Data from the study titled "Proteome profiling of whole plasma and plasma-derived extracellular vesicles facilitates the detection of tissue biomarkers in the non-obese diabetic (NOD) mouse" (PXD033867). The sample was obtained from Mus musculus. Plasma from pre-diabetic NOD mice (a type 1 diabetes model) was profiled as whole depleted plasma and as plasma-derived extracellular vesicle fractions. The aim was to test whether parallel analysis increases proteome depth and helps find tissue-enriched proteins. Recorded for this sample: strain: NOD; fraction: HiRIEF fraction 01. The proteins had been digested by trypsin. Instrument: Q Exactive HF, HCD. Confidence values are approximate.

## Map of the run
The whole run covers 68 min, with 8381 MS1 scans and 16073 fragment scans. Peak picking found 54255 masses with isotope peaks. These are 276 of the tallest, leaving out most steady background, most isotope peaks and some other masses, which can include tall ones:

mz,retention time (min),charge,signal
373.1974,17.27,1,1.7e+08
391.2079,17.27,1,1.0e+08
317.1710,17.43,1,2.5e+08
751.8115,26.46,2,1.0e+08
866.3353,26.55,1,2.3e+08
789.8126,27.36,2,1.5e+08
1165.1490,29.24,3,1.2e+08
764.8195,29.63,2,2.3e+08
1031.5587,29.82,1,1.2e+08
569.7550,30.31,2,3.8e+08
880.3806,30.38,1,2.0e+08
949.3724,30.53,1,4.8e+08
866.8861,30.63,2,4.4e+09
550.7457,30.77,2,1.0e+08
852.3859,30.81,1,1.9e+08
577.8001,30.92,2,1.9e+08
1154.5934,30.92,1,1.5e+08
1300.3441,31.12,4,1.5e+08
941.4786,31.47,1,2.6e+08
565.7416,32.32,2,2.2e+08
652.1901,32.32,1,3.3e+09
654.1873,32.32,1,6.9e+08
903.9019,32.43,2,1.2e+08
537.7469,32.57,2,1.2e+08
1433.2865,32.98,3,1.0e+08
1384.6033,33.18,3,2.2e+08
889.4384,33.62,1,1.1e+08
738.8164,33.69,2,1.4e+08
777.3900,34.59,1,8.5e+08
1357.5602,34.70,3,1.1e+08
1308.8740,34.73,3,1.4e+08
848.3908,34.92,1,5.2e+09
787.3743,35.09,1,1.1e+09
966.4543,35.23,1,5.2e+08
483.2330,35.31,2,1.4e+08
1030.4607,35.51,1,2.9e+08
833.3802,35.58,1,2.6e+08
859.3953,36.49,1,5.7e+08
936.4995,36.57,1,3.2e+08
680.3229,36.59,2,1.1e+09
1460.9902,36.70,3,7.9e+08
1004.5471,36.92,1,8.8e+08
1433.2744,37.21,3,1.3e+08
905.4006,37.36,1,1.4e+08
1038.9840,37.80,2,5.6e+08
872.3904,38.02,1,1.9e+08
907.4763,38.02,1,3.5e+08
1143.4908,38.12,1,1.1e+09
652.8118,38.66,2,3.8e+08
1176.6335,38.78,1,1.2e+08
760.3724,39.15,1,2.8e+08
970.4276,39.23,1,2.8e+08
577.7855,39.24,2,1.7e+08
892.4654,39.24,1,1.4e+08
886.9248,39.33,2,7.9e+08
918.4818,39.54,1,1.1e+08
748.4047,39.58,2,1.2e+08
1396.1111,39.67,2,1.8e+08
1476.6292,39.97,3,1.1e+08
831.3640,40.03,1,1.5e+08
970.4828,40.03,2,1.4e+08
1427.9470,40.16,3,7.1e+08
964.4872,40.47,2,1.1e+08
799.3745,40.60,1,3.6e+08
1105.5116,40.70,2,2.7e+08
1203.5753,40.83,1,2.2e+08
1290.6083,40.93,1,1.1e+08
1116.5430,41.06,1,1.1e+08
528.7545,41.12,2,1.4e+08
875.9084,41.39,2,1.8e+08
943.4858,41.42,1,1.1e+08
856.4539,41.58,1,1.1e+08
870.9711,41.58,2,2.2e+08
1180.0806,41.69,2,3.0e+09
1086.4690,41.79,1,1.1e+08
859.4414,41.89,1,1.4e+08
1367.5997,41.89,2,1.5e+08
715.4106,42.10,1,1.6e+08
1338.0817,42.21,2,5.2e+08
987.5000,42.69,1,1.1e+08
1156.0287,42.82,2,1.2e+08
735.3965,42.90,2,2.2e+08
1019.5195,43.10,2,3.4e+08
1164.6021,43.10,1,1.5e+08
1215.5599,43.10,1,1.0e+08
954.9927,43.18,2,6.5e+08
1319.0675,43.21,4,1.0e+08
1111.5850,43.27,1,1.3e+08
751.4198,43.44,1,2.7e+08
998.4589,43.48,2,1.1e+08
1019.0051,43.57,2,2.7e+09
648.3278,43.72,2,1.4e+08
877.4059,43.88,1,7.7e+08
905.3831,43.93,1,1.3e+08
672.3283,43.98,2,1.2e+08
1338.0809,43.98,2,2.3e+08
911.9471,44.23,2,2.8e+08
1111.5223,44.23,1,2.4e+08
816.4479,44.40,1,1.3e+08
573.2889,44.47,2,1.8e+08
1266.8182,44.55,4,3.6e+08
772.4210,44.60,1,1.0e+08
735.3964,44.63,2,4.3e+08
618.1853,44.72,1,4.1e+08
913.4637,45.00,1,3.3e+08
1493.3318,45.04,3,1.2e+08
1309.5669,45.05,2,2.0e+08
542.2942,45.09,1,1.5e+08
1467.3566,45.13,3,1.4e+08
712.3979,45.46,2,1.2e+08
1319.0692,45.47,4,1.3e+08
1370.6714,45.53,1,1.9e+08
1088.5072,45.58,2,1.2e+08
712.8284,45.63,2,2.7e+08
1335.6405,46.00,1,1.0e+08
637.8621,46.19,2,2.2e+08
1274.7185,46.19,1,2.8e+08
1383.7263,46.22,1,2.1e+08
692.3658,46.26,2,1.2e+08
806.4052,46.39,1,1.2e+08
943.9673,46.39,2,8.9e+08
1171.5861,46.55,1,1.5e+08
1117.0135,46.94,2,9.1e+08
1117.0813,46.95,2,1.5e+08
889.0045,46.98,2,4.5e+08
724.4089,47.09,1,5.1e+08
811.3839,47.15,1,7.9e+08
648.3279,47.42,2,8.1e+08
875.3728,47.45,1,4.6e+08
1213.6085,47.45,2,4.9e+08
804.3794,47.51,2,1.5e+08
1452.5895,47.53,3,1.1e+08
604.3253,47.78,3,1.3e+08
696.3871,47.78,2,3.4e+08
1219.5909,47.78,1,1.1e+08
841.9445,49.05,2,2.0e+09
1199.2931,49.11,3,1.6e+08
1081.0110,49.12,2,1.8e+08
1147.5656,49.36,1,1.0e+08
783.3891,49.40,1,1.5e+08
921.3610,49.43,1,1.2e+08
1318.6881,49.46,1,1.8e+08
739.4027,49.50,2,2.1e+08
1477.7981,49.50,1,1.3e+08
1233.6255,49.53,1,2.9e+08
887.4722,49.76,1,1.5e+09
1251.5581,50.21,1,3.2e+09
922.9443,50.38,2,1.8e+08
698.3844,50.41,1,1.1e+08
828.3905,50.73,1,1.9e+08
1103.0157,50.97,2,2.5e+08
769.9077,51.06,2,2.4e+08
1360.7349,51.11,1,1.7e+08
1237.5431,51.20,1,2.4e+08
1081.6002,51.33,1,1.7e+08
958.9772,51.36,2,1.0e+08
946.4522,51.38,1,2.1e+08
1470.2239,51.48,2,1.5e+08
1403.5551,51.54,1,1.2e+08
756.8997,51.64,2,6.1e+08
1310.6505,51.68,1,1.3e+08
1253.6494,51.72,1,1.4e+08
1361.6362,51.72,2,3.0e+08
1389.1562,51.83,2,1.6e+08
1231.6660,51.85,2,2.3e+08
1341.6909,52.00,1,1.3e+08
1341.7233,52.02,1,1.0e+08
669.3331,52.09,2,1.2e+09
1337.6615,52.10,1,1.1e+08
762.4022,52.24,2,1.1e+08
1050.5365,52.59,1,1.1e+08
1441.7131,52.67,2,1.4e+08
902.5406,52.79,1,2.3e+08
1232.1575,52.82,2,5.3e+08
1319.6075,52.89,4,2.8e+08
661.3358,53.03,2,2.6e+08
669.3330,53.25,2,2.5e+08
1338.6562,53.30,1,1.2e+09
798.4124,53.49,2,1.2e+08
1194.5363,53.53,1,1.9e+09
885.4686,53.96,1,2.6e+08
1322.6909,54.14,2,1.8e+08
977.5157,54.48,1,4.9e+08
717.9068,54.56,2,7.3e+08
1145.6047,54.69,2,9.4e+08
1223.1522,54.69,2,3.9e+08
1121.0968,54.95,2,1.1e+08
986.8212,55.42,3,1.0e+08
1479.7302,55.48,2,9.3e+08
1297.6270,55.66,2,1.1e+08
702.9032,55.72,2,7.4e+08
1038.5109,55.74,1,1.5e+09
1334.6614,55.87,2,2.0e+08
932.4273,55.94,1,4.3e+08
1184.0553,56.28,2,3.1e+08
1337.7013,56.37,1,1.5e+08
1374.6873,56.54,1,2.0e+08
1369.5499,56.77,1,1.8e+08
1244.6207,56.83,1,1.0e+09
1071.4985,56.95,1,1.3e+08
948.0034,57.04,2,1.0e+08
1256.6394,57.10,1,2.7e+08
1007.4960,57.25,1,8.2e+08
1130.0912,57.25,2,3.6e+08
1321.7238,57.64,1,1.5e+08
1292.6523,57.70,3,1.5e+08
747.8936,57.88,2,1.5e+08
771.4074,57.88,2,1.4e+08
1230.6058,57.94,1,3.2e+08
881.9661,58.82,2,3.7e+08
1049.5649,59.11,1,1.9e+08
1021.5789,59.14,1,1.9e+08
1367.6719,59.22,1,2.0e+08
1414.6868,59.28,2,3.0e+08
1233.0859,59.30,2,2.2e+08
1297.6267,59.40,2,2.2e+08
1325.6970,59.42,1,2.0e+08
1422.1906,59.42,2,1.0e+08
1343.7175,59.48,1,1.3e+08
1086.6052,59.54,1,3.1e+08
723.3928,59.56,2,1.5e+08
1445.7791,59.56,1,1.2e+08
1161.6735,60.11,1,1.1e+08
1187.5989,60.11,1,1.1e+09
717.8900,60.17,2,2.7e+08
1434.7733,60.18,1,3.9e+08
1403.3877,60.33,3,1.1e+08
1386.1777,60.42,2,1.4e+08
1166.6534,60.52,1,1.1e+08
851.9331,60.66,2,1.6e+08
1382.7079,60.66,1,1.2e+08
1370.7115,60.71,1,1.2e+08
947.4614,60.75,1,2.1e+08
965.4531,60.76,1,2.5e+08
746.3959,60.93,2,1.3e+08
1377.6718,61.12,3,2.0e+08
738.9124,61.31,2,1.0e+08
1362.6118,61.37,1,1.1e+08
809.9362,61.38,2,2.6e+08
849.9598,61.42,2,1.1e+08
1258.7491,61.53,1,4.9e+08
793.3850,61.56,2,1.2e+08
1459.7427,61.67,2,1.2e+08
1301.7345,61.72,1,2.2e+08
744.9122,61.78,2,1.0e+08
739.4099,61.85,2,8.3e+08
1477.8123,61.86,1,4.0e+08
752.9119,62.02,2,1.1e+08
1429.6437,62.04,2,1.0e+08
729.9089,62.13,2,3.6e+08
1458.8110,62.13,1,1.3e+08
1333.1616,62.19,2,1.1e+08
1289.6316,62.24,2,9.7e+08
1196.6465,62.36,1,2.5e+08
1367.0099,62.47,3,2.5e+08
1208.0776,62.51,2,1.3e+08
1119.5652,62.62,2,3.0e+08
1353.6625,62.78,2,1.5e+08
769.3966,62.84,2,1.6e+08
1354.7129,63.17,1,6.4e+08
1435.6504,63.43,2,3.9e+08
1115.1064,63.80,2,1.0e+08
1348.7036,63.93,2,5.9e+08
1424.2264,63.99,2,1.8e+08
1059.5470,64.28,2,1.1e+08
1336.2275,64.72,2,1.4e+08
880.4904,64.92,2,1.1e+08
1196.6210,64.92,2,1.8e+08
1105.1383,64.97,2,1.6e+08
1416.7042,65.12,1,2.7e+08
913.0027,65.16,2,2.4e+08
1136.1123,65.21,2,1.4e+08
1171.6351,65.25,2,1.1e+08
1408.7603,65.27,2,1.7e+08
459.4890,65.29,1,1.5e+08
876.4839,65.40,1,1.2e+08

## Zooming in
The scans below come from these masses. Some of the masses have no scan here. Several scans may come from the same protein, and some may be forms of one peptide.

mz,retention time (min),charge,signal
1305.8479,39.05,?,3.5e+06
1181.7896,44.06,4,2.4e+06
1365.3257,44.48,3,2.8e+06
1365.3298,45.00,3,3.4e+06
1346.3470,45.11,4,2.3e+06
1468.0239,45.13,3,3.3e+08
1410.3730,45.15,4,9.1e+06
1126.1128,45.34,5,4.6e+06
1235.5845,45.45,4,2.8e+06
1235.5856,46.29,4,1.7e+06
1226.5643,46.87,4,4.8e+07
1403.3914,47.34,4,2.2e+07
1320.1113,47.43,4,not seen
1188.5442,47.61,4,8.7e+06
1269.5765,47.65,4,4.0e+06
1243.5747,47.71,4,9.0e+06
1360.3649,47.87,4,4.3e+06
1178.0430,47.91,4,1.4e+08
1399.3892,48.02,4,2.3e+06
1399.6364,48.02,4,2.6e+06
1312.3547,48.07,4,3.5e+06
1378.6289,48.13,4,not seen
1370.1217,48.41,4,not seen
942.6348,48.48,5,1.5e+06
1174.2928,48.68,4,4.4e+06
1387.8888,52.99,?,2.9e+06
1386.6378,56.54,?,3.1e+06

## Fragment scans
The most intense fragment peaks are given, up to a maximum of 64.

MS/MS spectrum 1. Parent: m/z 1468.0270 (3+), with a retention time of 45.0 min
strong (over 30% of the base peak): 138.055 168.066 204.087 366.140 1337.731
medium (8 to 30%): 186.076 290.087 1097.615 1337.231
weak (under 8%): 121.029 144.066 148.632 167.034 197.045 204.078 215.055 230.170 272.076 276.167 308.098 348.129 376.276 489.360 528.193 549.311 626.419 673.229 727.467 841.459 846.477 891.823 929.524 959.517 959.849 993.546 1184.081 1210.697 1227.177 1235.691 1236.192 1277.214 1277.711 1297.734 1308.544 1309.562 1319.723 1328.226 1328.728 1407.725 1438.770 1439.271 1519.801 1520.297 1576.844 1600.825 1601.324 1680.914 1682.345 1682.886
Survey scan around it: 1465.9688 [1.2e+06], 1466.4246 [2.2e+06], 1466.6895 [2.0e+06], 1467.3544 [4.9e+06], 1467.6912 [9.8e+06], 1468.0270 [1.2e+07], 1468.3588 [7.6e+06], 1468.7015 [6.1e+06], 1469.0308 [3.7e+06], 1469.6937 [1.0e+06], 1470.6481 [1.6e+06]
Fragment annotation: 376.28 = y1 +K[TMT6plex] | 489.36 = y2 +L | 626.42 = y3 +H | 727.47 = y4 +T | 929.52 = y6 +SD | 1097.62 = y8 +PA | 549.31 = y8(2+) | 1210.70 = y9 +L | 1297.73 = y10 +S | 1680.91 = y14 | 138.06 = HexNAc fragment | 144.07 = HexNAc fragment | 168.07 = HexNAc-2H2O | 186.08 = HexNAc-H2O | 204.09 = HexNAc | 290.09 = NeuGc-H2O | 308.10 = NeuGc | 366.14 = HexHexNAc | 528.19 = Hex2HexNAc | 891.82 = Y1(3+) | 959.52 = Y2(3+) | 1235.69 = Y0(2+) | 1337.23 = Y1(2+) | 1438.77 = Y2(2+) | 1519.80 = Y3(2+) | 1600.83 = Y4(2+) | 230.17 = intact tag | 959.85 = Y2(3+) iso1 | 1236.19 = Y0(2+) iso1 | 1337.73 = Y1(2+) iso1 | 1439.27 = Y2(2+) iso1 | 1520.30 = Y3(2+) iso1 | 1601.32 = Y4(2+) iso1
Rank 1: [TMT6plex]-VN[Glycan:HexNAc4Hex5NeuGc1]LSFPSAQSLPASDTHLK[TMT6plex] selected as M+2 (confidence 90%)

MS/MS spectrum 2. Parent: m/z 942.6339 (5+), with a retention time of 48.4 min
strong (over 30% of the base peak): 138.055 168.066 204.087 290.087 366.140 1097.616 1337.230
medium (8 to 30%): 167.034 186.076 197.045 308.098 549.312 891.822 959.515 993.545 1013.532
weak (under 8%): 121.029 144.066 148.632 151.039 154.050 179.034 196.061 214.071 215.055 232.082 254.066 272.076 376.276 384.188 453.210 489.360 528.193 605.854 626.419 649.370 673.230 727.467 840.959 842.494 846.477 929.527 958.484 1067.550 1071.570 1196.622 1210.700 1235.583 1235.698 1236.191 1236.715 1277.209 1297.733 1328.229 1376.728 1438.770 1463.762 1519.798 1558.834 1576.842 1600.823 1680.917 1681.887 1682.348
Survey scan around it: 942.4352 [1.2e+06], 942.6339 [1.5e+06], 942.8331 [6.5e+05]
Fragment annotation: 376.28 = y1 +K[TMT6plex] | 489.36 = y2 +L | 626.42 = y3 +H | 727.47 = y4 +T | 842.49 = y5 +D | 929.53 = y6 +S | 1097.62 = y8 +PA | 549.31 = y8(2+) | 1210.70 = y9 +L | 605.85 = y9(2+) | 1297.73 = y10 +S | 649.37 = y10(2+) | 1680.92 = y14 | 840.96 = y14(2+) | 1071.57 = y18(2+) | 138.06 = HexNAc fragment | 144.07 = HexNAc fragment | 168.07 = HexNAc-2H2O | 186.08 = HexNAc-H2O | 204.09 = HexNAc | 290.09 = NeuGc-H2O | 308.10 = NeuGc | 366.14 = HexHexNAc | 528.19 = Hex2HexNAc | 891.82 = Y1(3+) | 959.52 = Y2(3+) | 1013.53 = Y3(3+) | 1067.55 = Y4(3+) | 1235.70 = Y0(2+) | 1337.23 = Y1(2+) | 1438.77 = Y2(2+) | 1519.80 = Y3(2+) | 1600.82 = Y4(2+) | 384.19 = int. PSAQ | 1236.19 = Y0(2+) iso1
Rank 1: [TMT6plex]-VN[Glycan:HexNAc4Hex5NeuGc2]LSFPSAQSLPASDTHLK[TMT6plex] selected as M+2 (confidence 90%)

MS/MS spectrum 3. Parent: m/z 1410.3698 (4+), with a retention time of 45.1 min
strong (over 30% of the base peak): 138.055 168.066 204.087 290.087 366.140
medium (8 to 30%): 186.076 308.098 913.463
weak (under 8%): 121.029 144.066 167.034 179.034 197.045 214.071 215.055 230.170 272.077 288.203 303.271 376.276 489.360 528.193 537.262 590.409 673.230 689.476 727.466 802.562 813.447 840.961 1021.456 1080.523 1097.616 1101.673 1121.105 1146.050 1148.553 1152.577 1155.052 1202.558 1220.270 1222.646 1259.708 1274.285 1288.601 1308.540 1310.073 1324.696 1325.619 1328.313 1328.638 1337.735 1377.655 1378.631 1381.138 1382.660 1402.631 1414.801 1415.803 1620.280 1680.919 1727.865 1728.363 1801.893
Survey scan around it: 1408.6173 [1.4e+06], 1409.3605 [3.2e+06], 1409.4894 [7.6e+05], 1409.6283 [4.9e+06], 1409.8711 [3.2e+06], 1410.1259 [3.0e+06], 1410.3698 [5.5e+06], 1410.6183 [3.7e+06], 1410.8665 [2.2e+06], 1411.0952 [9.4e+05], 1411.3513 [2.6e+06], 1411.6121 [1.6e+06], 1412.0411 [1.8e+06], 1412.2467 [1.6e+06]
Fragment annotation: none made
Rank 1: unassigned

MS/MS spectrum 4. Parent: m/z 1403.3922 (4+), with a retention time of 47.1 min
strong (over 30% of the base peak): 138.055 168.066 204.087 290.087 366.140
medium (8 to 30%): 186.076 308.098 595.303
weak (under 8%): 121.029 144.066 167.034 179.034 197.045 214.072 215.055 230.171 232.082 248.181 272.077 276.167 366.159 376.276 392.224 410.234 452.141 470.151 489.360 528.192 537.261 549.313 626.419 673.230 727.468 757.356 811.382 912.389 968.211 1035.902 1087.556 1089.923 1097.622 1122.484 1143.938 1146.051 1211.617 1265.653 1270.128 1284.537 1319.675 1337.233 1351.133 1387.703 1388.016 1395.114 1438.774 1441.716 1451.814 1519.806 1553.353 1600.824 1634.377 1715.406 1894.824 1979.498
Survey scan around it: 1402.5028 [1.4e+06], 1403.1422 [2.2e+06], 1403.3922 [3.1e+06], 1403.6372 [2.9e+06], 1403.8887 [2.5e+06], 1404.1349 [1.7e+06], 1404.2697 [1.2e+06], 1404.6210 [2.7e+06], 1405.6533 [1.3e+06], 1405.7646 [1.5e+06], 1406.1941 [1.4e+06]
Fragment annotation: 376.28 = y1 +K[TMT6plex] | 489.36 = y2 +L | 626.42 = y3 +H | 727.47 = y4 +T | 1097.62 = y8 | 549.31 = y8(2+) | 138.06 = HexNAc fragment | 144.07 = HexNAc fragment | 168.07 = HexNAc-2H2O | 186.08 = HexNAc-H2O | 204.09 = HexNAc | 366.14 = HexHexNAc | 528.19 = Hex2HexNAc | 1337.23 = Y1(2+) | 1438.77 = Y2(2+) | 1519.81 = Y3(2+) | 1600.82 = Y4(2+) | 230.17 = intact tag
Rank 1: [TMT6plex]-VNLSFPSAQSLPASDTHLK[TMT6plex], glycosylated (about 3139 Da of glycan, composition uncertain), taking the precursor as the M+1 isotope peak (confidence 90%)

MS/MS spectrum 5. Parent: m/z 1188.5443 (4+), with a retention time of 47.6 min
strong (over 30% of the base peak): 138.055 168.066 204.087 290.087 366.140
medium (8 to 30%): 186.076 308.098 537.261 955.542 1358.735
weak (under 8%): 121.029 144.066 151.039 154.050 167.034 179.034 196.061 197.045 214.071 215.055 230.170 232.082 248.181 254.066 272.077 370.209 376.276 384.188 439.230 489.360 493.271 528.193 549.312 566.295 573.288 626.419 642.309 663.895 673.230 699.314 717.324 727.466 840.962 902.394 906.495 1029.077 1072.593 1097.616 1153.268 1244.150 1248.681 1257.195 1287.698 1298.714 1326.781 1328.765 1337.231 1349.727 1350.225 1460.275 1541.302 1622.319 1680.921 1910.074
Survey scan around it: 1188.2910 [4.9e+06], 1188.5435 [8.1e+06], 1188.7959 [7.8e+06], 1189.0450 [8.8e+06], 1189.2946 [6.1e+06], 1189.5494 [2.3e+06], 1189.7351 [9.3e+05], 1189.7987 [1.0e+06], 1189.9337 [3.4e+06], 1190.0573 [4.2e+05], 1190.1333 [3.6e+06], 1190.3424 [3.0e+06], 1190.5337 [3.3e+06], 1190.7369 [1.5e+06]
Fragment annotation: none made
Rank 1: no confident match

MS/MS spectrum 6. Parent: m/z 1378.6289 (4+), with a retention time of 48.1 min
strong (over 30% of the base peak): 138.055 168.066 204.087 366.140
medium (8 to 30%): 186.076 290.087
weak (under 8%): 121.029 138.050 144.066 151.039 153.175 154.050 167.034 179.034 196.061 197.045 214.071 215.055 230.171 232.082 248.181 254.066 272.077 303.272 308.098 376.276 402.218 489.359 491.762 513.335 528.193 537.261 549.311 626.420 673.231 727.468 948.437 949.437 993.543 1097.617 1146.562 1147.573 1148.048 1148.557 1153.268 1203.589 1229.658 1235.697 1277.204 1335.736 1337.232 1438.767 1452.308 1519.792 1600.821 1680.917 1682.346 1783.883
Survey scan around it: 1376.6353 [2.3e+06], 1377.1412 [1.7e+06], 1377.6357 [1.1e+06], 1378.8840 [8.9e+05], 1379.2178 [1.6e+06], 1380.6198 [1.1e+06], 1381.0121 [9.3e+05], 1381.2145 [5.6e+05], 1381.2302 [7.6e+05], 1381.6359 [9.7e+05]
Fragment annotation: 376.28 = y1 +K[TMT6plex] | 489.36 = y2 +L | 626.42 = y3 +H | 727.47 = y4 +T | 1097.62 = y8 | 549.31 = y8(2+) | 1680.92 = y14 | 138.06 = HexNAc fragment | 144.07 = HexNAc fragment | 168.07 = HexNAc-2H2O | 186.08 = HexNAc-H2O | 204.09 = HexNAc | 366.14 = HexHexNAc | 528.19 = Hex2HexNAc | 1235.70 = Y0(2+) | 1337.23 = Y1(2+) | 1438.77 = Y2(2+) | 1519.79 = Y3(2+) | 1600.82 = Y4(2+) | 230.17 = intact tag
Rank 1: [TMT6plex]-VNLSFPSAQSLPASDTHLK[TMT6plex] carrying about 3041 Da of N-glycan of unsettled composition (confidence 90%)

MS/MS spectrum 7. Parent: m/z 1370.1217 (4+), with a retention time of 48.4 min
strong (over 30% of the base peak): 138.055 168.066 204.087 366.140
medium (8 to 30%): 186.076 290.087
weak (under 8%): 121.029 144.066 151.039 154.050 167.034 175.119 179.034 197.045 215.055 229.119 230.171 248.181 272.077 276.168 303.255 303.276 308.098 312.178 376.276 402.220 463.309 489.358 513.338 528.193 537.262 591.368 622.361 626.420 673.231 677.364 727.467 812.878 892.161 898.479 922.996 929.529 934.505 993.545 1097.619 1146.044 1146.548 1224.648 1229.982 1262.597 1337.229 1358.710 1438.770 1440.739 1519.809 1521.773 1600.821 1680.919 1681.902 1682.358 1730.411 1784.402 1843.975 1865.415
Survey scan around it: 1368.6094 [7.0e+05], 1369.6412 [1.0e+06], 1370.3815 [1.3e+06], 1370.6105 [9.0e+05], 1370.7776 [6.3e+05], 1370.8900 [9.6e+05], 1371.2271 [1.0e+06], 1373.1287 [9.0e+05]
Fragment annotation: 376.28 = y1 +K[TMT6plex] | 489.36 = y2 +L | 626.42 = y3 +H | 727.47 = y4 +T | 929.53 = y6 +SD | 1097.62 = y8 +PA | 1680.92 = y14 | 138.06 = HexNAc fragment | 144.07 = HexNAc fragment | 168.07 = HexNAc-2H2O | 186.08 = HexNAc-H2O | 204.09 = HexNAc | 366.14 = HexHexNAc | 528.19 = Hex2HexNAc | 1337.23 = Y1(2+) | 1438.77 = Y2(2+) | 1519.81 = Y3(2+) | 1600.82 = Y4(2+) | 230.17 = intact tag
Rank 1: [TMT6plex]-VNLSFPSAQSLPASDTHLK[TMT6plex] plus an N-glycan near 3007 Da; its composition is open (confidence 90%)

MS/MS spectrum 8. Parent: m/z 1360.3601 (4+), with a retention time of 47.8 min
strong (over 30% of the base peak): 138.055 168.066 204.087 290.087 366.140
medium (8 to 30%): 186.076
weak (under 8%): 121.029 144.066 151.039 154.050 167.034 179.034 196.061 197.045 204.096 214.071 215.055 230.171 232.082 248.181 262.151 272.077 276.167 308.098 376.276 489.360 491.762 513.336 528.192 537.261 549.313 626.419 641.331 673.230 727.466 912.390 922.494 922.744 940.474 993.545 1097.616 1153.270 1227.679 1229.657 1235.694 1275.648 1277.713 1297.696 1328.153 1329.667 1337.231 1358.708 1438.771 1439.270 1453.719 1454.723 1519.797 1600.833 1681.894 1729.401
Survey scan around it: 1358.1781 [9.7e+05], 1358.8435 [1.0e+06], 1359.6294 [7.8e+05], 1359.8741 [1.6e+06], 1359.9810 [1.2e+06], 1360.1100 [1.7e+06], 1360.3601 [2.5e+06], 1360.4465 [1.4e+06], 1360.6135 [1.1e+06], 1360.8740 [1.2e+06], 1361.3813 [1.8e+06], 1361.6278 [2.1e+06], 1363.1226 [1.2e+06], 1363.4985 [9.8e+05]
Fragment annotation: 376.28 = y1 +K[TMT6plex] | 489.36 = y2 +L | 626.42 = y3 +H | 727.47 = y4 +T | 1097.62 = y8 | 549.31 = y8(2+) | 138.06 = HexNAc fragment | 144.07 = HexNAc fragment | 168.07 = HexNAc-2H2O | 186.08 = HexNAc-H2O | 204.09 = HexNAc | 290.09 = NeuGc-H2O | 308.10 = NeuGc | 366.14 = HexHexNAc | 528.19 = Hex2HexNAc | 1235.69 = Y0(2+) | 1337.23 = Y1(2+) | 1438.77 = Y2(2+) | 1519.80 = Y3(2+) | 1600.83 = Y4(2+) | 230.17 = intact tag | 1439.27 = Y2(2+) iso1
Rank 1: [TMT6plex]-VN[Glycan:HexNAc6Hex7NeuGc2]LSFPSAQSLPASDTHLK[TMT6plex] selected as M+1 (confidence 90%)

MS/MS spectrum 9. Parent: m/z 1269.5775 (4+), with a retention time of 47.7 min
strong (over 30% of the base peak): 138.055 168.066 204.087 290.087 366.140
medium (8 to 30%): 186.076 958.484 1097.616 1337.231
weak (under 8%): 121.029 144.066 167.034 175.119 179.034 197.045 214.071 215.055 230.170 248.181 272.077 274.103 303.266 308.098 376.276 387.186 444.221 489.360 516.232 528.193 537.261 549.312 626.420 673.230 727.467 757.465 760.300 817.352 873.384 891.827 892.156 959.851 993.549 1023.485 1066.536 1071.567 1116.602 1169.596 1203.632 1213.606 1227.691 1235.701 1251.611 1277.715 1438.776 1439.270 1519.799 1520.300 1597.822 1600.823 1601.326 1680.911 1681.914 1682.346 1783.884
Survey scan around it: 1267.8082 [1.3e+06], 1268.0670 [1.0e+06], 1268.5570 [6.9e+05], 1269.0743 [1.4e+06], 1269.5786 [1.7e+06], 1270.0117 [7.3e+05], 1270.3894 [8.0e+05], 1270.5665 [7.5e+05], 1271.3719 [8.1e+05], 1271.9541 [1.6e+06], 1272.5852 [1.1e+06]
Fragment annotation: 376.28 = y1 +K[TMT6plex] | 489.36 = y2 +L | 626.42 = y3 +H | 727.47 = y4 +T | 1097.62 = y8 | 549.31 = y8(2+) | 1680.91 = y14 | 1071.57 = y18(2+) | 138.06 = HexNAc fragment | 144.07 = HexNAc fragment | 168.07 = HexNAc-2H2O | 186.08 = HexNAc-H2O | 204.09 = HexNAc | 366.14 = HexHexNAc | 528.19 = Hex2HexNAc | 891.83 = Y1(3+) | 1235.70 = Y0(2+) | 1337.23 = Y1(2+) | 1438.78 = Y2(2+) | 1519.80 = Y3(2+) | 1600.82 = Y4(2+) | 274.10 = int. ASD | 230.17 = intact tag | 892.16 = Y1(3+) iso1 | 1439.27 = Y2(2+) iso1 | 1520.30 = Y3(2+) iso1 | 1601.33 = Y4(2+) iso1 | 1681.91 = y14 iso1
Rank 1: [TMT6plex]-VNLSFPSAQSLPASDTHLK[TMT6plex] plus an N-glycan near 2604 Da; its composition is open, taking the precursor as the M+1 isotope peak (confidence 90%)

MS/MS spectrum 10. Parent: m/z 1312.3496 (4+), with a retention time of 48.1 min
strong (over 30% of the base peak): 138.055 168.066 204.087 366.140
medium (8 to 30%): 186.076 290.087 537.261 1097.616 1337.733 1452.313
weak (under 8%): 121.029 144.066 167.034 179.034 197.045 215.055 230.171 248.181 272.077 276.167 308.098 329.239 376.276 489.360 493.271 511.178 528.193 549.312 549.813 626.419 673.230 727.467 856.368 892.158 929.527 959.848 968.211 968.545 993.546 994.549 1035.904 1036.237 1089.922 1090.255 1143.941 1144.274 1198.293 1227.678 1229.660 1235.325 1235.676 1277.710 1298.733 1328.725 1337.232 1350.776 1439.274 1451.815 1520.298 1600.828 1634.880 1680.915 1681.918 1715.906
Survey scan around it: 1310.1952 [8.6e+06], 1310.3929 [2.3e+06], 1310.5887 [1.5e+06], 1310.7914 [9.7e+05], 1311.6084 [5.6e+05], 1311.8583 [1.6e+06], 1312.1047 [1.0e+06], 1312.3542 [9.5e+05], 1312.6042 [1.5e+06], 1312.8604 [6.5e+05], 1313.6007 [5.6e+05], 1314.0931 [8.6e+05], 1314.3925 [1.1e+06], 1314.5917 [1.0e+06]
Fragment annotation: 376.28 = y1 +K[TMT6plex] | 489.36 = y2 +L | 626.42 = y3 +H | 727.47 = y4 +T | 929.53 = y6 +SD | 1097.62 = y8 +PA | 549.31 = y8(2+) | 1680.92 = y14 | 329.24 = b1 +[TMT6plex]-V | 138.06 = HexNAc fragment | 144.07 = HexNAc fragment | 168.07 = HexNAc-2H2O | 186.08 = HexNAc-H2O | 204.09 = HexNAc | 366.14 = HexHexNAc | 528.19 = Hex2HexNAc | 1337.23 = Y1(2+) | 1600.83 = Y4(2+) | 230.17 = intact tag | 549.81 = y8(2+) iso1 | 1337.73 = Y1(2+) iso1 | 1681.92 = y14 iso1
Rank 1: [TMT6plex]-VNLSFPSAQSLPASDTHLK[TMT6plex] with an N-glycan of about 2774 Da, composition not settled, taking the precursor as the M+2 isotope peak (confidence 90%)

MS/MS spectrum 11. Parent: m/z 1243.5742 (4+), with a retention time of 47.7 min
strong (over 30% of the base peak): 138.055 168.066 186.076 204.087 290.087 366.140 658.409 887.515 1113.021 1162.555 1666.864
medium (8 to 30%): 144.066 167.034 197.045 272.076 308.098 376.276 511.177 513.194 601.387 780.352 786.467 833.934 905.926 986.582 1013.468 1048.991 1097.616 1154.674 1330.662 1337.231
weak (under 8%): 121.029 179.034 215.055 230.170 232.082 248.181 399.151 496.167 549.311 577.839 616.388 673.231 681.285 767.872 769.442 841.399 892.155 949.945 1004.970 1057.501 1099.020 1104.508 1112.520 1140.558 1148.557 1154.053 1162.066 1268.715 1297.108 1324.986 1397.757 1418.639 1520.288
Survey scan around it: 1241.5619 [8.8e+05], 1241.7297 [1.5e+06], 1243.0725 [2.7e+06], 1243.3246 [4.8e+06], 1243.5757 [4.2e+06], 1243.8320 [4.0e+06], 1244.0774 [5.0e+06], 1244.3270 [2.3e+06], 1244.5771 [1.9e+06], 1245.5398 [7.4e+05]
Fragment annotation: none made
Rank 1: unassigned

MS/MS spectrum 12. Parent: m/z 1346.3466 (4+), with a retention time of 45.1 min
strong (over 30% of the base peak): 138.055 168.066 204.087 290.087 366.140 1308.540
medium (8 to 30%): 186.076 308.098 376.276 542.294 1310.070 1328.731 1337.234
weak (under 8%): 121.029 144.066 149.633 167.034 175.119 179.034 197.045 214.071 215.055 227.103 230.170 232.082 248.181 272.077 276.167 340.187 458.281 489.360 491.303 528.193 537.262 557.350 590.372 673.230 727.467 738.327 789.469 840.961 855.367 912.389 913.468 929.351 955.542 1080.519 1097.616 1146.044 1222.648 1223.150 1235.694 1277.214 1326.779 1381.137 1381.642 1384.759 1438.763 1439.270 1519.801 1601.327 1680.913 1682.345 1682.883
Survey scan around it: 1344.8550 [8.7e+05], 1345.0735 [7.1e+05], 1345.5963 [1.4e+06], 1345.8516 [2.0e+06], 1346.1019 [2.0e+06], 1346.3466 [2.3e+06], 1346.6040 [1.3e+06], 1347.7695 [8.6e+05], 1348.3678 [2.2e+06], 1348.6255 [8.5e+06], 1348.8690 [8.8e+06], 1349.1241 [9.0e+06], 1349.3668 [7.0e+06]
Fragment annotation: 376.28 = y1 +K[TMT6plex] | 489.36 = y2 +L | 727.47 = y4 +TH | 1097.62 = y8 | 1680.91 = y14 | 840.96 = y14(2+) | 138.06 = HexNAc fragment | 144.07 = HexNAc fragment | 168.07 = HexNAc-2H2O | 186.08 = HexNAc-H2O | 204.09 = HexNAc | 290.09 = NeuGc-H2O | 308.10 = NeuGc | 366.14 = HexHexNAc | 528.19 = Hex2HexNAc | 1235.69 = Y0(2+) | 1337.23 = Y1(2+) | 1438.76 = Y2(2+) | 1519.80 = Y3(2+) | 230.17 = intact tag | 1439.27 = Y2(2+) iso1
Rank 1: [TMT6plex]-VNLSFPSAQSLPASDTHLK[TMT6plex] carrying about 2910 Da of N-glycan of unsettled composition, taking the precursor as the M+2 isotope peak (confidence 90%)

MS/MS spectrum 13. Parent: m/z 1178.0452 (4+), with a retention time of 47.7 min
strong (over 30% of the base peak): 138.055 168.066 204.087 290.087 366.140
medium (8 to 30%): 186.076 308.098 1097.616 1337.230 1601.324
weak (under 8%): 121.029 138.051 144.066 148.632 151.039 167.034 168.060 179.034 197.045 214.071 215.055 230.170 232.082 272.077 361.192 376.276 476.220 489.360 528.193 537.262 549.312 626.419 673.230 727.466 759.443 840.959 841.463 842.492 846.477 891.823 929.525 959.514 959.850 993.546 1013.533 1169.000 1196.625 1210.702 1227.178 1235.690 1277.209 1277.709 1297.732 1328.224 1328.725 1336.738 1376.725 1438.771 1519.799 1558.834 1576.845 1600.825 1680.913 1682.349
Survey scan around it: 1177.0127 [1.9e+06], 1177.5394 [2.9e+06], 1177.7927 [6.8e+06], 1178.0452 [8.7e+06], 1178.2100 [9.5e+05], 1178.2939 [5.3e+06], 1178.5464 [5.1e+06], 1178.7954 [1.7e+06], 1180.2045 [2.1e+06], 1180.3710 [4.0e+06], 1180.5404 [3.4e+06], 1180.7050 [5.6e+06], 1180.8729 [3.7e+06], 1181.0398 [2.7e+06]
Fragment annotation: 376.28 = y1 +K[TMT6plex] | 489.36 = y2 +L | 626.42 = y3 +H | 727.47 = y4 +T | 842.49 = y5 +D | 929.53 = y6 +S | 1097.62 = y8 +PA | 549.31 = y8(2+) | 1210.70 = y9 +L | 1297.73 = y10 +S | 1680.91 = y14 | 840.96 = y14(2+) | 138.06 = HexNAc fragment | 144.07 = HexNAc fragment | 168.07 = HexNAc-2H2O | 186.08 = HexNAc-H2O | 204.09 = HexNAc | 290.09 = NeuGc-H2O | 308.10 = NeuGc | 366.14 = HexHexNAc | 528.19 = Hex2HexNAc | 891.82 = Y1(3+) | 959.51 = Y2(3+) | 1013.53 = Y3(3+) | 1235.69 = Y0(2+) | 1337.23 = Y1(2+) | 1438.77 = Y2(2+) | 1519.80 = Y3(2+) | 1600.83 = Y4(2+) | 230.17 = intact tag | 841.46 = y14(2+) iso1 | 959.85 = Y2(3+) iso1 | 1601.32 = Y4(2+) iso1
Rank 1: [TMT6plex]-VN[Glycan:HexNAc4Hex5NeuGc2]LSFPSAQSLPASDTHLK[TMT6plex] selected as M+2 (confidence 90%)

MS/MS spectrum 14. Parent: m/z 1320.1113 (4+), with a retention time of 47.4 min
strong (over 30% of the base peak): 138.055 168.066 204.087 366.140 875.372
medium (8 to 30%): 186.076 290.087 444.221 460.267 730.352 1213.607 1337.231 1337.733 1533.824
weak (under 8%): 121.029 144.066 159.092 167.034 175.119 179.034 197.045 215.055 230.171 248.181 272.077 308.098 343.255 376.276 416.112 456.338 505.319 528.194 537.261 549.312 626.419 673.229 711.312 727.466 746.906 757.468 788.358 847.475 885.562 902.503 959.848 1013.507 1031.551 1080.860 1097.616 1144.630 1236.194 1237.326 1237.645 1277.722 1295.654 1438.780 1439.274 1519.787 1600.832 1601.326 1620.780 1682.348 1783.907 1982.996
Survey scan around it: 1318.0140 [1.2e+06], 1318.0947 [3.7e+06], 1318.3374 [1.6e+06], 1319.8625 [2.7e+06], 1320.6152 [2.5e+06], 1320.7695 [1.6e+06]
Fragment annotation: 376.28 = y1 +K[TMT6plex] | 626.42 = y3 +HL | 727.47 = y4 +T | 1097.62 = y8 | 549.31 = y8(2+) | 138.06 = HexNAc fragment | 144.07 = HexNAc fragment | 168.07 = HexNAc-2H2O | 186.08 = HexNAc-H2O | 204.09 = HexNAc | 366.14 = HexHexNAc | 528.19 = Hex2HexNAc | 1337.23 = Y1(2+) | 1438.78 = Y2(2+) | 1519.79 = Y3(2+) | 1600.83 = Y4(2+) | 230.17 = intact tag | 1337.73 = Y1(2+) iso1 | 1439.27 = Y2(2+) iso1 | 1601.33 = Y4(2+) iso1
Rank 1: [TMT6plex]-VNLSFPSAQSLPASDTHLK[TMT6plex] plus an N-glycan near 2807 Da; its composition is open (confidence 90%)

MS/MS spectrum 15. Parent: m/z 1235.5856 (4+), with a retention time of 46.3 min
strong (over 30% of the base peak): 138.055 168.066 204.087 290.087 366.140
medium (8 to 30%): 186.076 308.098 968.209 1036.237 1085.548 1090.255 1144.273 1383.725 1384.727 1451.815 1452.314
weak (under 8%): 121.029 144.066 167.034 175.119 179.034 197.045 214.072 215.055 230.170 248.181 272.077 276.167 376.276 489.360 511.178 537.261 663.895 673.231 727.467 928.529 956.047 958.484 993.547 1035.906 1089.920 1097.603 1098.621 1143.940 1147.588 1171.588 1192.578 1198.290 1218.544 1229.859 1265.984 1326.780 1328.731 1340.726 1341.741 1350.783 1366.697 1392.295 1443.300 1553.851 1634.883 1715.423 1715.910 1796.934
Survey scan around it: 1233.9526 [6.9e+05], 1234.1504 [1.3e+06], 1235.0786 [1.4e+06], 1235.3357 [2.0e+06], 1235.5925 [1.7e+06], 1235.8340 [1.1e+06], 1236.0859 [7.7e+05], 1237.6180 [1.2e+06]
Fragment annotation: none made
Rank 1: not identified

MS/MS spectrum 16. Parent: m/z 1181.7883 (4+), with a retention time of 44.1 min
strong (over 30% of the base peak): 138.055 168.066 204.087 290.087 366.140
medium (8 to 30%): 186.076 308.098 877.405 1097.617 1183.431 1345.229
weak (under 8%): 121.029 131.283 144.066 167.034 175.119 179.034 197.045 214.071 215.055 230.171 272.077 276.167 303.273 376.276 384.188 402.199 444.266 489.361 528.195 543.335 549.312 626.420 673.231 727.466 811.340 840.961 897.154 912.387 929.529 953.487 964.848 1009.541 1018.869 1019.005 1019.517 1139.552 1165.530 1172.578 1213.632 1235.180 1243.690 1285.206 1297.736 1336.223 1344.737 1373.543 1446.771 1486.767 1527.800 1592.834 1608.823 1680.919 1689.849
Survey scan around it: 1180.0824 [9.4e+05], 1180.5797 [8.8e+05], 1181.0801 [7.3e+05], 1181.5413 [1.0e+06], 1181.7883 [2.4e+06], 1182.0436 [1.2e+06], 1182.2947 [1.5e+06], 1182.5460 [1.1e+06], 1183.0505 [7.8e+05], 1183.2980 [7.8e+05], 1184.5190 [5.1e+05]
Fragment annotation: none made
Rank 1: not identified

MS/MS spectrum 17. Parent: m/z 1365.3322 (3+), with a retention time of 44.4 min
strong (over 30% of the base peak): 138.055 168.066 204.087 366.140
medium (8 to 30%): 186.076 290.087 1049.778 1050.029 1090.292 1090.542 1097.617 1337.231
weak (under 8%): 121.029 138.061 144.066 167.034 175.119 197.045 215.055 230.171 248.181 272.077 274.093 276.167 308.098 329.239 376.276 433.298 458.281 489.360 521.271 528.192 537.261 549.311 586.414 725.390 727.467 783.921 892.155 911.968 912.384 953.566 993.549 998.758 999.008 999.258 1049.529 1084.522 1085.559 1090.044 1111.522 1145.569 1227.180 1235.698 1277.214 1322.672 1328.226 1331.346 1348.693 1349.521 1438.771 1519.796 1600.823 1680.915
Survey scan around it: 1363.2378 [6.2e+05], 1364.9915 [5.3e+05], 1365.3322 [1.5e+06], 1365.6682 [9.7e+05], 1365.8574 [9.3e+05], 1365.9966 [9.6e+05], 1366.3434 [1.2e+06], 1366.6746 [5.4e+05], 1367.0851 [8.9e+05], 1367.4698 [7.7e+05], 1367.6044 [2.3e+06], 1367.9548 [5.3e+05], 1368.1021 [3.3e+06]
Fragment annotation: 376.28 = y1 +K[TMT6plex] | 489.36 = y2 +L | 727.47 = y4 +TH | 1097.62 = y8 | 549.31 = y8(2+) | 1680.92 = y14 | 329.24 = b1 +[TMT6plex]-V | 783.92 = y13-NH3(2+) | 138.06 = HexNAc fragment | 144.07 = HexNAc fragment | 168.07 = HexNAc-2H2O | 186.08 = HexNAc-H2O | 204.09 = HexNAc | 366.14 = HexHexNAc | 528.19 = Hex2HexNAc | 1235.70 = Y0(2+) | 1337.23 = Y1(2+) | 1438.77 = Y2(2+) | 1519.80 = Y3(2+) | 1600.82 = Y4(2+) | 230.17 = intact tag
Rank 1: [TMT6plex]-VNLSFPSAQSLPASDTHLK[TMT6plex] carrying about 1623 Da of N-glycan of unsettled composition, taking the precursor as the M+1 isotope peak (confidence 90%)

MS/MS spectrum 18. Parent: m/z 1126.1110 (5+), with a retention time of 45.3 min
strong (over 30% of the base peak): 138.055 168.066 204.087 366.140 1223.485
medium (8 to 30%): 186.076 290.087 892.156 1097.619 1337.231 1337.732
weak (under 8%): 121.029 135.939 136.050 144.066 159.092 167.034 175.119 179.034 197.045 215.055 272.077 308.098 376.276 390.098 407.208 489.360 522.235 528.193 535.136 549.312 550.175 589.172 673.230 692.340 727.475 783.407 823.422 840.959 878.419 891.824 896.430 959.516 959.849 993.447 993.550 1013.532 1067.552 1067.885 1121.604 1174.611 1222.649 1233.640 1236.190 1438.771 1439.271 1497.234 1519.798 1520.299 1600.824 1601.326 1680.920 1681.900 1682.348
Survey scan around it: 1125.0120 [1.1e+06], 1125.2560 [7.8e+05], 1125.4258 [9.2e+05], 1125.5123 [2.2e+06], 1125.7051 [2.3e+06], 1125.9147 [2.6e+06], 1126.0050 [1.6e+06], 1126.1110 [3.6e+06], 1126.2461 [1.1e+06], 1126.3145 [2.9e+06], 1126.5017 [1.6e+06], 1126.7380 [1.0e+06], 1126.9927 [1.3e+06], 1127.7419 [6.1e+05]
Fragment annotation: 376.28 = y1 +K[TMT6plex] | 489.36 = y2 +L | 727.48 = y4 +TH | 1097.62 = y8 | 549.31 = y8(2+) | 1680.92 = y14 | 840.96 = y14(2+) | 138.06 = HexNAc fragment | 144.07 = HexNAc fragment | 168.07 = HexNAc-2H2O | 186.08 = HexNAc-H2O | 204.09 = HexNAc | 366.14 = HexHexNAc | 528.19 = Hex2HexNAc | 891.82 = Y1(3+) | 959.52 = Y2(3+) | 1013.53 = Y3(3+) | 1067.55 = Y4(3+) | 1337.23 = Y1(2+) | 1438.77 = Y2(2+) | 1519.80 = Y3(2+) | 1600.82 = Y4(2+) | 892.16 = Y1(3+) iso1 | 959.85 = Y2(3+) iso1 | 1067.89 = Y4(3+) iso1 | 1337.73 = Y1(2+) iso1 | 1439.27 = Y2(2+) iso1 | 1520.30 = Y3(2+) iso1 | 1601.33 = Y4(2+) iso1
Rank 1: [TMT6plex]-VNLSFPSAQSLPASDTHLK[TMT6plex] with an N-glycan of about 3156 Da, composition not settled (confidence 90%)

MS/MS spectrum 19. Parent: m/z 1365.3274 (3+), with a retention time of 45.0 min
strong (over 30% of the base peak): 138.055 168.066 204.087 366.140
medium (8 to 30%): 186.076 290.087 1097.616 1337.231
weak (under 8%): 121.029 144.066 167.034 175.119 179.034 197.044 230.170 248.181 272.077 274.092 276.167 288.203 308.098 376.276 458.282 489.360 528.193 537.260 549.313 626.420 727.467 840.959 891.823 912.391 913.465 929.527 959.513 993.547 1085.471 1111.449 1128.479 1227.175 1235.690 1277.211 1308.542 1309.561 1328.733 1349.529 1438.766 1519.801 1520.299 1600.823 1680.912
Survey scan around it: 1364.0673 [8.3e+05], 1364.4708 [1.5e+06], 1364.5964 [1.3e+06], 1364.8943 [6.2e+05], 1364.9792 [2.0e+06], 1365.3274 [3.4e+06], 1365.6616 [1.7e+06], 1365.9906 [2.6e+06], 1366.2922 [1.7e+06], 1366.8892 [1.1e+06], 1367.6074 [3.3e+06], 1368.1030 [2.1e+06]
Fragment annotation: 376.28 = y1 +K[TMT6plex] | 489.36 = y2 +L | 626.42 = y3 +H | 727.47 = y4 +T | 929.53 = y6 +SD | 1097.62 = y8 +PA | 549.31 = y8(2+) | 1680.91 = y14 | 840.96 = y14(2+) | 138.06 = HexNAc fragment | 144.07 = HexNAc fragment | 168.07 = HexNAc-2H2O | 186.08 = HexNAc-H2O | 204.09 = HexNAc | 366.14 = HexHexNAc | 528.19 = Hex2HexNAc | 891.82 = Y1(3+) | 959.51 = Y2(3+) | 1235.69 = Y0(2+) | 1337.23 = Y1(2+) | 1438.77 = Y2(2+) | 1519.80 = Y3(2+) | 1600.82 = Y4(2+) | 230.17 = intact tag | 1520.30 = Y3(2+) iso1
Rank 1: [TMT6plex]-VNLSFPSAQSLPASDTHLK[TMT6plex] plus an N-glycan near 1623 Da; its composition is open, taking the precursor as the M+1 isotope peak (confidence 90%)

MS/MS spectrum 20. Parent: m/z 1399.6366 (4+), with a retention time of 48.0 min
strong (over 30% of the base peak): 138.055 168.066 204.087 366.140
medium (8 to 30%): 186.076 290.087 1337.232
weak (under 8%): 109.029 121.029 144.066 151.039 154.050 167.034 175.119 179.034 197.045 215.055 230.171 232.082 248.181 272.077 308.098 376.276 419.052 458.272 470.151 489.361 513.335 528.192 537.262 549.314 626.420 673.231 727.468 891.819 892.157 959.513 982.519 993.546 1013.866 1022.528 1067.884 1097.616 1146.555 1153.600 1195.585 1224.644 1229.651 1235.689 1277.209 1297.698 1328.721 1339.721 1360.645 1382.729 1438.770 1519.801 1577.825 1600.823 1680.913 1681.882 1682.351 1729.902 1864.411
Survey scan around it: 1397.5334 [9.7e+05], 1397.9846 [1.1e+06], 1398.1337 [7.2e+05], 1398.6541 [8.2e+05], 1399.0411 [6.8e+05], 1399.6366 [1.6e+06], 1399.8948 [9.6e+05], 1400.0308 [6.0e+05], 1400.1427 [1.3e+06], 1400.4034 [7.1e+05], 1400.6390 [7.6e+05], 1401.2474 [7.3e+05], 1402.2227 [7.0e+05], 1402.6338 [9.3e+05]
Fragment annotation: 376.28 = y1 +K[TMT6plex] | 489.36 = y2 +L | 626.42 = y3 +H | 727.47 = y4 +T | 1097.62 = y8 | 549.31 = y8(2+) | 1680.91 = y14 | 138.06 = HexNAc fragment | 144.07 = HexNAc fragment | 168.07 = HexNAc-2H2O | 186.08 = HexNAc-H2O | 204.09 = HexNAc | 366.14 = HexHexNAc | 528.19 = Hex2HexNAc | 891.82 = Y1(3+) | 959.51 = Y2(3+) | 1235.69 = Y0(2+) | 1337.23 = Y1(2+) | 1438.77 = Y2(2+) | 1519.80 = Y3(2+) | 1600.82 = Y4(2+) | 230.17 = intact tag | 892.16 = Y1(3+) iso1
Rank 1: [TMT6plex]-VNLSFPSAQSLPASDTHLK[TMT6plex], glycosylated (about 3123 Da of glycan, composition uncertain), taking the precursor as the M+2 isotope peak (confidence 90%)

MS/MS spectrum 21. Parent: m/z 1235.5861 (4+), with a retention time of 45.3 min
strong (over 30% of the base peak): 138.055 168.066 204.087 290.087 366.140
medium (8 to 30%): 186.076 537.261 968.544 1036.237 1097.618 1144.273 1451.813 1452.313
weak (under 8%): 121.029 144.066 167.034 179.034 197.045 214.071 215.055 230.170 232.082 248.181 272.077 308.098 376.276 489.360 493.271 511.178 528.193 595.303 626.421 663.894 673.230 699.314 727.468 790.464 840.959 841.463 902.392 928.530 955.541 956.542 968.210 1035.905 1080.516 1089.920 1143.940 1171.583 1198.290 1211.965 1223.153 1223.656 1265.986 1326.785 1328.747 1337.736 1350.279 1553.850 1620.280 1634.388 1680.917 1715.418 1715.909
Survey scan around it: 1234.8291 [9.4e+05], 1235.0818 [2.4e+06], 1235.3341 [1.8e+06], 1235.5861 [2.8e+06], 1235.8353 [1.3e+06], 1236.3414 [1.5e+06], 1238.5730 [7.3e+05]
Fragment annotation: none made
Rank 1: unassigned

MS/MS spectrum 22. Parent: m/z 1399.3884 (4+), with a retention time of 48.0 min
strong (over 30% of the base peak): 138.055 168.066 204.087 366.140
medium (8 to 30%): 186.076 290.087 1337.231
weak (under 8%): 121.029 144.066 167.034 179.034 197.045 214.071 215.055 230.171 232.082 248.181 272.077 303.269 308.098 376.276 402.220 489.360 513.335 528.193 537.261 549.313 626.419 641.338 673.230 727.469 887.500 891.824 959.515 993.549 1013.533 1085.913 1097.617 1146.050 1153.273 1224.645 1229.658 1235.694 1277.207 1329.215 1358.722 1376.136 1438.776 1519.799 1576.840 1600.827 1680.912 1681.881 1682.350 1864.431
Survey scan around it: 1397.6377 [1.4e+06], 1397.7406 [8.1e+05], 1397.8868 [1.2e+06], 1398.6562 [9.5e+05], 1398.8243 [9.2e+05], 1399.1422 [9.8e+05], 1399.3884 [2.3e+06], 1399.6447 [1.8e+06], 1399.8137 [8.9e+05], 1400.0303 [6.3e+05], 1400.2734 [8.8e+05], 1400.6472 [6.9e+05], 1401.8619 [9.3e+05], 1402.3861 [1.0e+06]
Fragment annotation: 376.28 = y1 +K[TMT6plex] | 489.36 = y2 +L | 626.42 = y3 +H | 727.47 = y4 +T | 1097.62 = y8 | 549.31 = y8(2+) | 1680.91 = y14 | 138.06 = HexNAc fragment | 144.07 = HexNAc fragment | 168.07 = HexNAc-2H2O | 186.08 = HexNAc-H2O | 204.09 = HexNAc | 366.14 = HexHexNAc | 528.19 = Hex2HexNAc | 891.82 = Y1(3+) | 959.52 = Y2(3+) | 1013.53 = Y3(3+) | 1235.69 = Y0(2+) | 1337.23 = Y1(2+) | 1438.78 = Y2(2+) | 1519.80 = Y3(2+) | 1600.83 = Y4(2+) | 230.17 = intact tag
Rank 1: [TMT6plex]-VNLSFPSAQSLPASDTHLK[TMT6plex] plus an N-glycan near 3123 Da; its composition is open, taking the precursor as the M+1 isotope peak (confidence 90%)

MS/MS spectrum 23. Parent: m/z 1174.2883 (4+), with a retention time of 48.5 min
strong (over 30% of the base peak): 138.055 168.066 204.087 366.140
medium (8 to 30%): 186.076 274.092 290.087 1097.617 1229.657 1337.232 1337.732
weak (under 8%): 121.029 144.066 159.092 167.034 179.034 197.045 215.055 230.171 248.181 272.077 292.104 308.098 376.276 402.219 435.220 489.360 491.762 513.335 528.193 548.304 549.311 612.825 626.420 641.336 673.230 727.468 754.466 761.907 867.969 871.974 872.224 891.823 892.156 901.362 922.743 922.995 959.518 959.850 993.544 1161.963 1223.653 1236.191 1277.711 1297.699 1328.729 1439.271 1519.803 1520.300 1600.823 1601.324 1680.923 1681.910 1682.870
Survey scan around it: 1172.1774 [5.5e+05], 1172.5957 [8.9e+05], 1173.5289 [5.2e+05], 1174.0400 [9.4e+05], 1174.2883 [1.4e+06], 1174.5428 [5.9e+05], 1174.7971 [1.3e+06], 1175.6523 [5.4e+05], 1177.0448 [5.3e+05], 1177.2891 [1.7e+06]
Fragment annotation: 376.28 = y1 +K[TMT6plex] | 489.36 = y2 +L | 626.42 = y3 +H | 727.47 = y4 +T | 1097.62 = y8 | 549.31 = y8(2+) | 1680.92 = y14 | 138.06 = HexNAc fragment | 144.07 = HexNAc fragment | 168.07 = HexNAc-2H2O | 186.08 = HexNAc-H2O | 204.09 = HexNAc | 274.09 = NeuAc-H2O | 292.10 = NeuAc | 366.14 = HexHexNAc | 528.19 = Hex2HexNAc | 891.82 = Y1(3+) | 959.52 = Y2(3+) | 1337.23 = Y1(2+) | 1519.80 = Y3(2+) | 1600.82 = Y4(2+) | 230.17 = intact tag | 892.16 = Y1(3+) iso1 | 959.85 = Y2(3+) iso1 | 1337.73 = Y1(2+) iso1 | 1520.30 = Y3(2+) iso1 | 1601.32 = Y4(2+) iso1
Rank 1: [TMT6plex]-VNLSFPSAQSLPASDTHLK[TMT6plex], glycosylated (about 2222 Da of glycan, composition uncertain), taking the precursor as the M+2 isotope peak (confidence 90%)

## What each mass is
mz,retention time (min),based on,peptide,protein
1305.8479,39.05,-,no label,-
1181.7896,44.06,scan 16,no label,-
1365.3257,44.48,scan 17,"[TMT6plex]-VNLSFPSAQSLPASDTHLK[TMT6plex] carrying about 1623 Da of N-glycan of unsettled composition, taking the precursor as the M+1 isotope peak",Pzp
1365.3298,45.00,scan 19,"[TMT6plex]-VNLSFPSAQSLPASDTHLK[TMT6plex] carrying about 1623 Da of N-glycan of unsettled composition, taking the precursor as the M+1 isotope peak",Pzp
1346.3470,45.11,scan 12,"[TMT6plex]-VNLSFPSAQSLPASDTHLK[TMT6plex] plus an N-glycan near 2910 Da; its composition is open, taking the precursor as the M+2 isotope peak",Pzp
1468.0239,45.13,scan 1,[TMT6plex]-VN[Glycan:HexNAc4Hex5NeuGc1]LSFPSAQSLPASDTHLK[TMT6plex] selected as M+2,Pzp
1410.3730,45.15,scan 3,no label,-
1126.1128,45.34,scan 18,"[TMT6plex]-VNLSFPSAQSLPASDTHLK[TMT6plex] with an N-glycan of about 3156 Da, composition not settled",Pzp
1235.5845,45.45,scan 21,no label,-
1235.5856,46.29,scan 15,no label,-
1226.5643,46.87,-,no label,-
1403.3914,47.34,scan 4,"[TMT6plex]-VNLSFPSAQSLPASDTHLK[TMT6plex] plus an N-glycan near 3139 Da; its composition is open, taking the precursor as the M+1 isotope peak",Pzp
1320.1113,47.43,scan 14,"[TMT6plex]-VNLSFPSAQSLPASDTHLK[TMT6plex] with an N-glycan of about 2807 Da, composition not settled",Pzp
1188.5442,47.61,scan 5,no label,-
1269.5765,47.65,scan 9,"[TMT6plex]-VNLSFPSAQSLPASDTHLK[TMT6plex] with an N-glycan of about 2604 Da, composition not settled, taking the precursor as the M+1 isotope peak",Pzp
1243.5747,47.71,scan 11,no label,-
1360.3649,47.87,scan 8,[TMT6plex]-VN[Glycan:HexNAc6Hex7NeuGc2]LSFPSAQSLPASDTHLK[TMT6plex] selected as M+1,Pzp
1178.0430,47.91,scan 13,[TMT6plex]-VN[Glycan:HexNAc4Hex5NeuGc2]LSFPSAQSLPASDTHLK[TMT6plex] selected as M+2,Pzp
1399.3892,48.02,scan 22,"[TMT6plex]-VNLSFPSAQSLPASDTHLK[TMT6plex], glycosylated (about 3123 Da of glycan, composition uncertain), taking the precursor as the M+1 isotope peak",Pzp
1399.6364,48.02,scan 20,"[TMT6plex]-VNLSFPSAQSLPASDTHLK[TMT6plex] carrying about 3123 Da of N-glycan of unsettled composition, taking the precursor as the M+2 isotope peak",Pzp
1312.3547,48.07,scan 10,"[TMT6plex]-VNLSFPSAQSLPASDTHLK[TMT6plex] carrying about 2774 Da of N-glycan of unsettled composition, taking the precursor as the M+2 isotope peak",Pzp
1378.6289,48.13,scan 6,"[TMT6plex]-VNLSFPSAQSLPASDTHLK[TMT6plex] with an N-glycan of about 3041 Da, composition not settled",Pzp
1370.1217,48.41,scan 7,"[TMT6plex]-VNLSFPSAQSLPASDTHLK[TMT6plex], glycosylated (about 3007 Da of glycan, composition uncertain)",Pzp
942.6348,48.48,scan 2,[TMT6plex]-VN[Glycan:HexNAc4Hex5NeuGc2]LSFPSAQSLPASDTHLK[TMT6plex] selected as M+2,Pzp
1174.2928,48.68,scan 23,"[TMT6plex]-VNLSFPSAQSLPASDTHLK[TMT6plex], glycosylated (about 2222 Da of glycan, composition uncertain), taking the precursor as the M+2 isotope peak",Pzp
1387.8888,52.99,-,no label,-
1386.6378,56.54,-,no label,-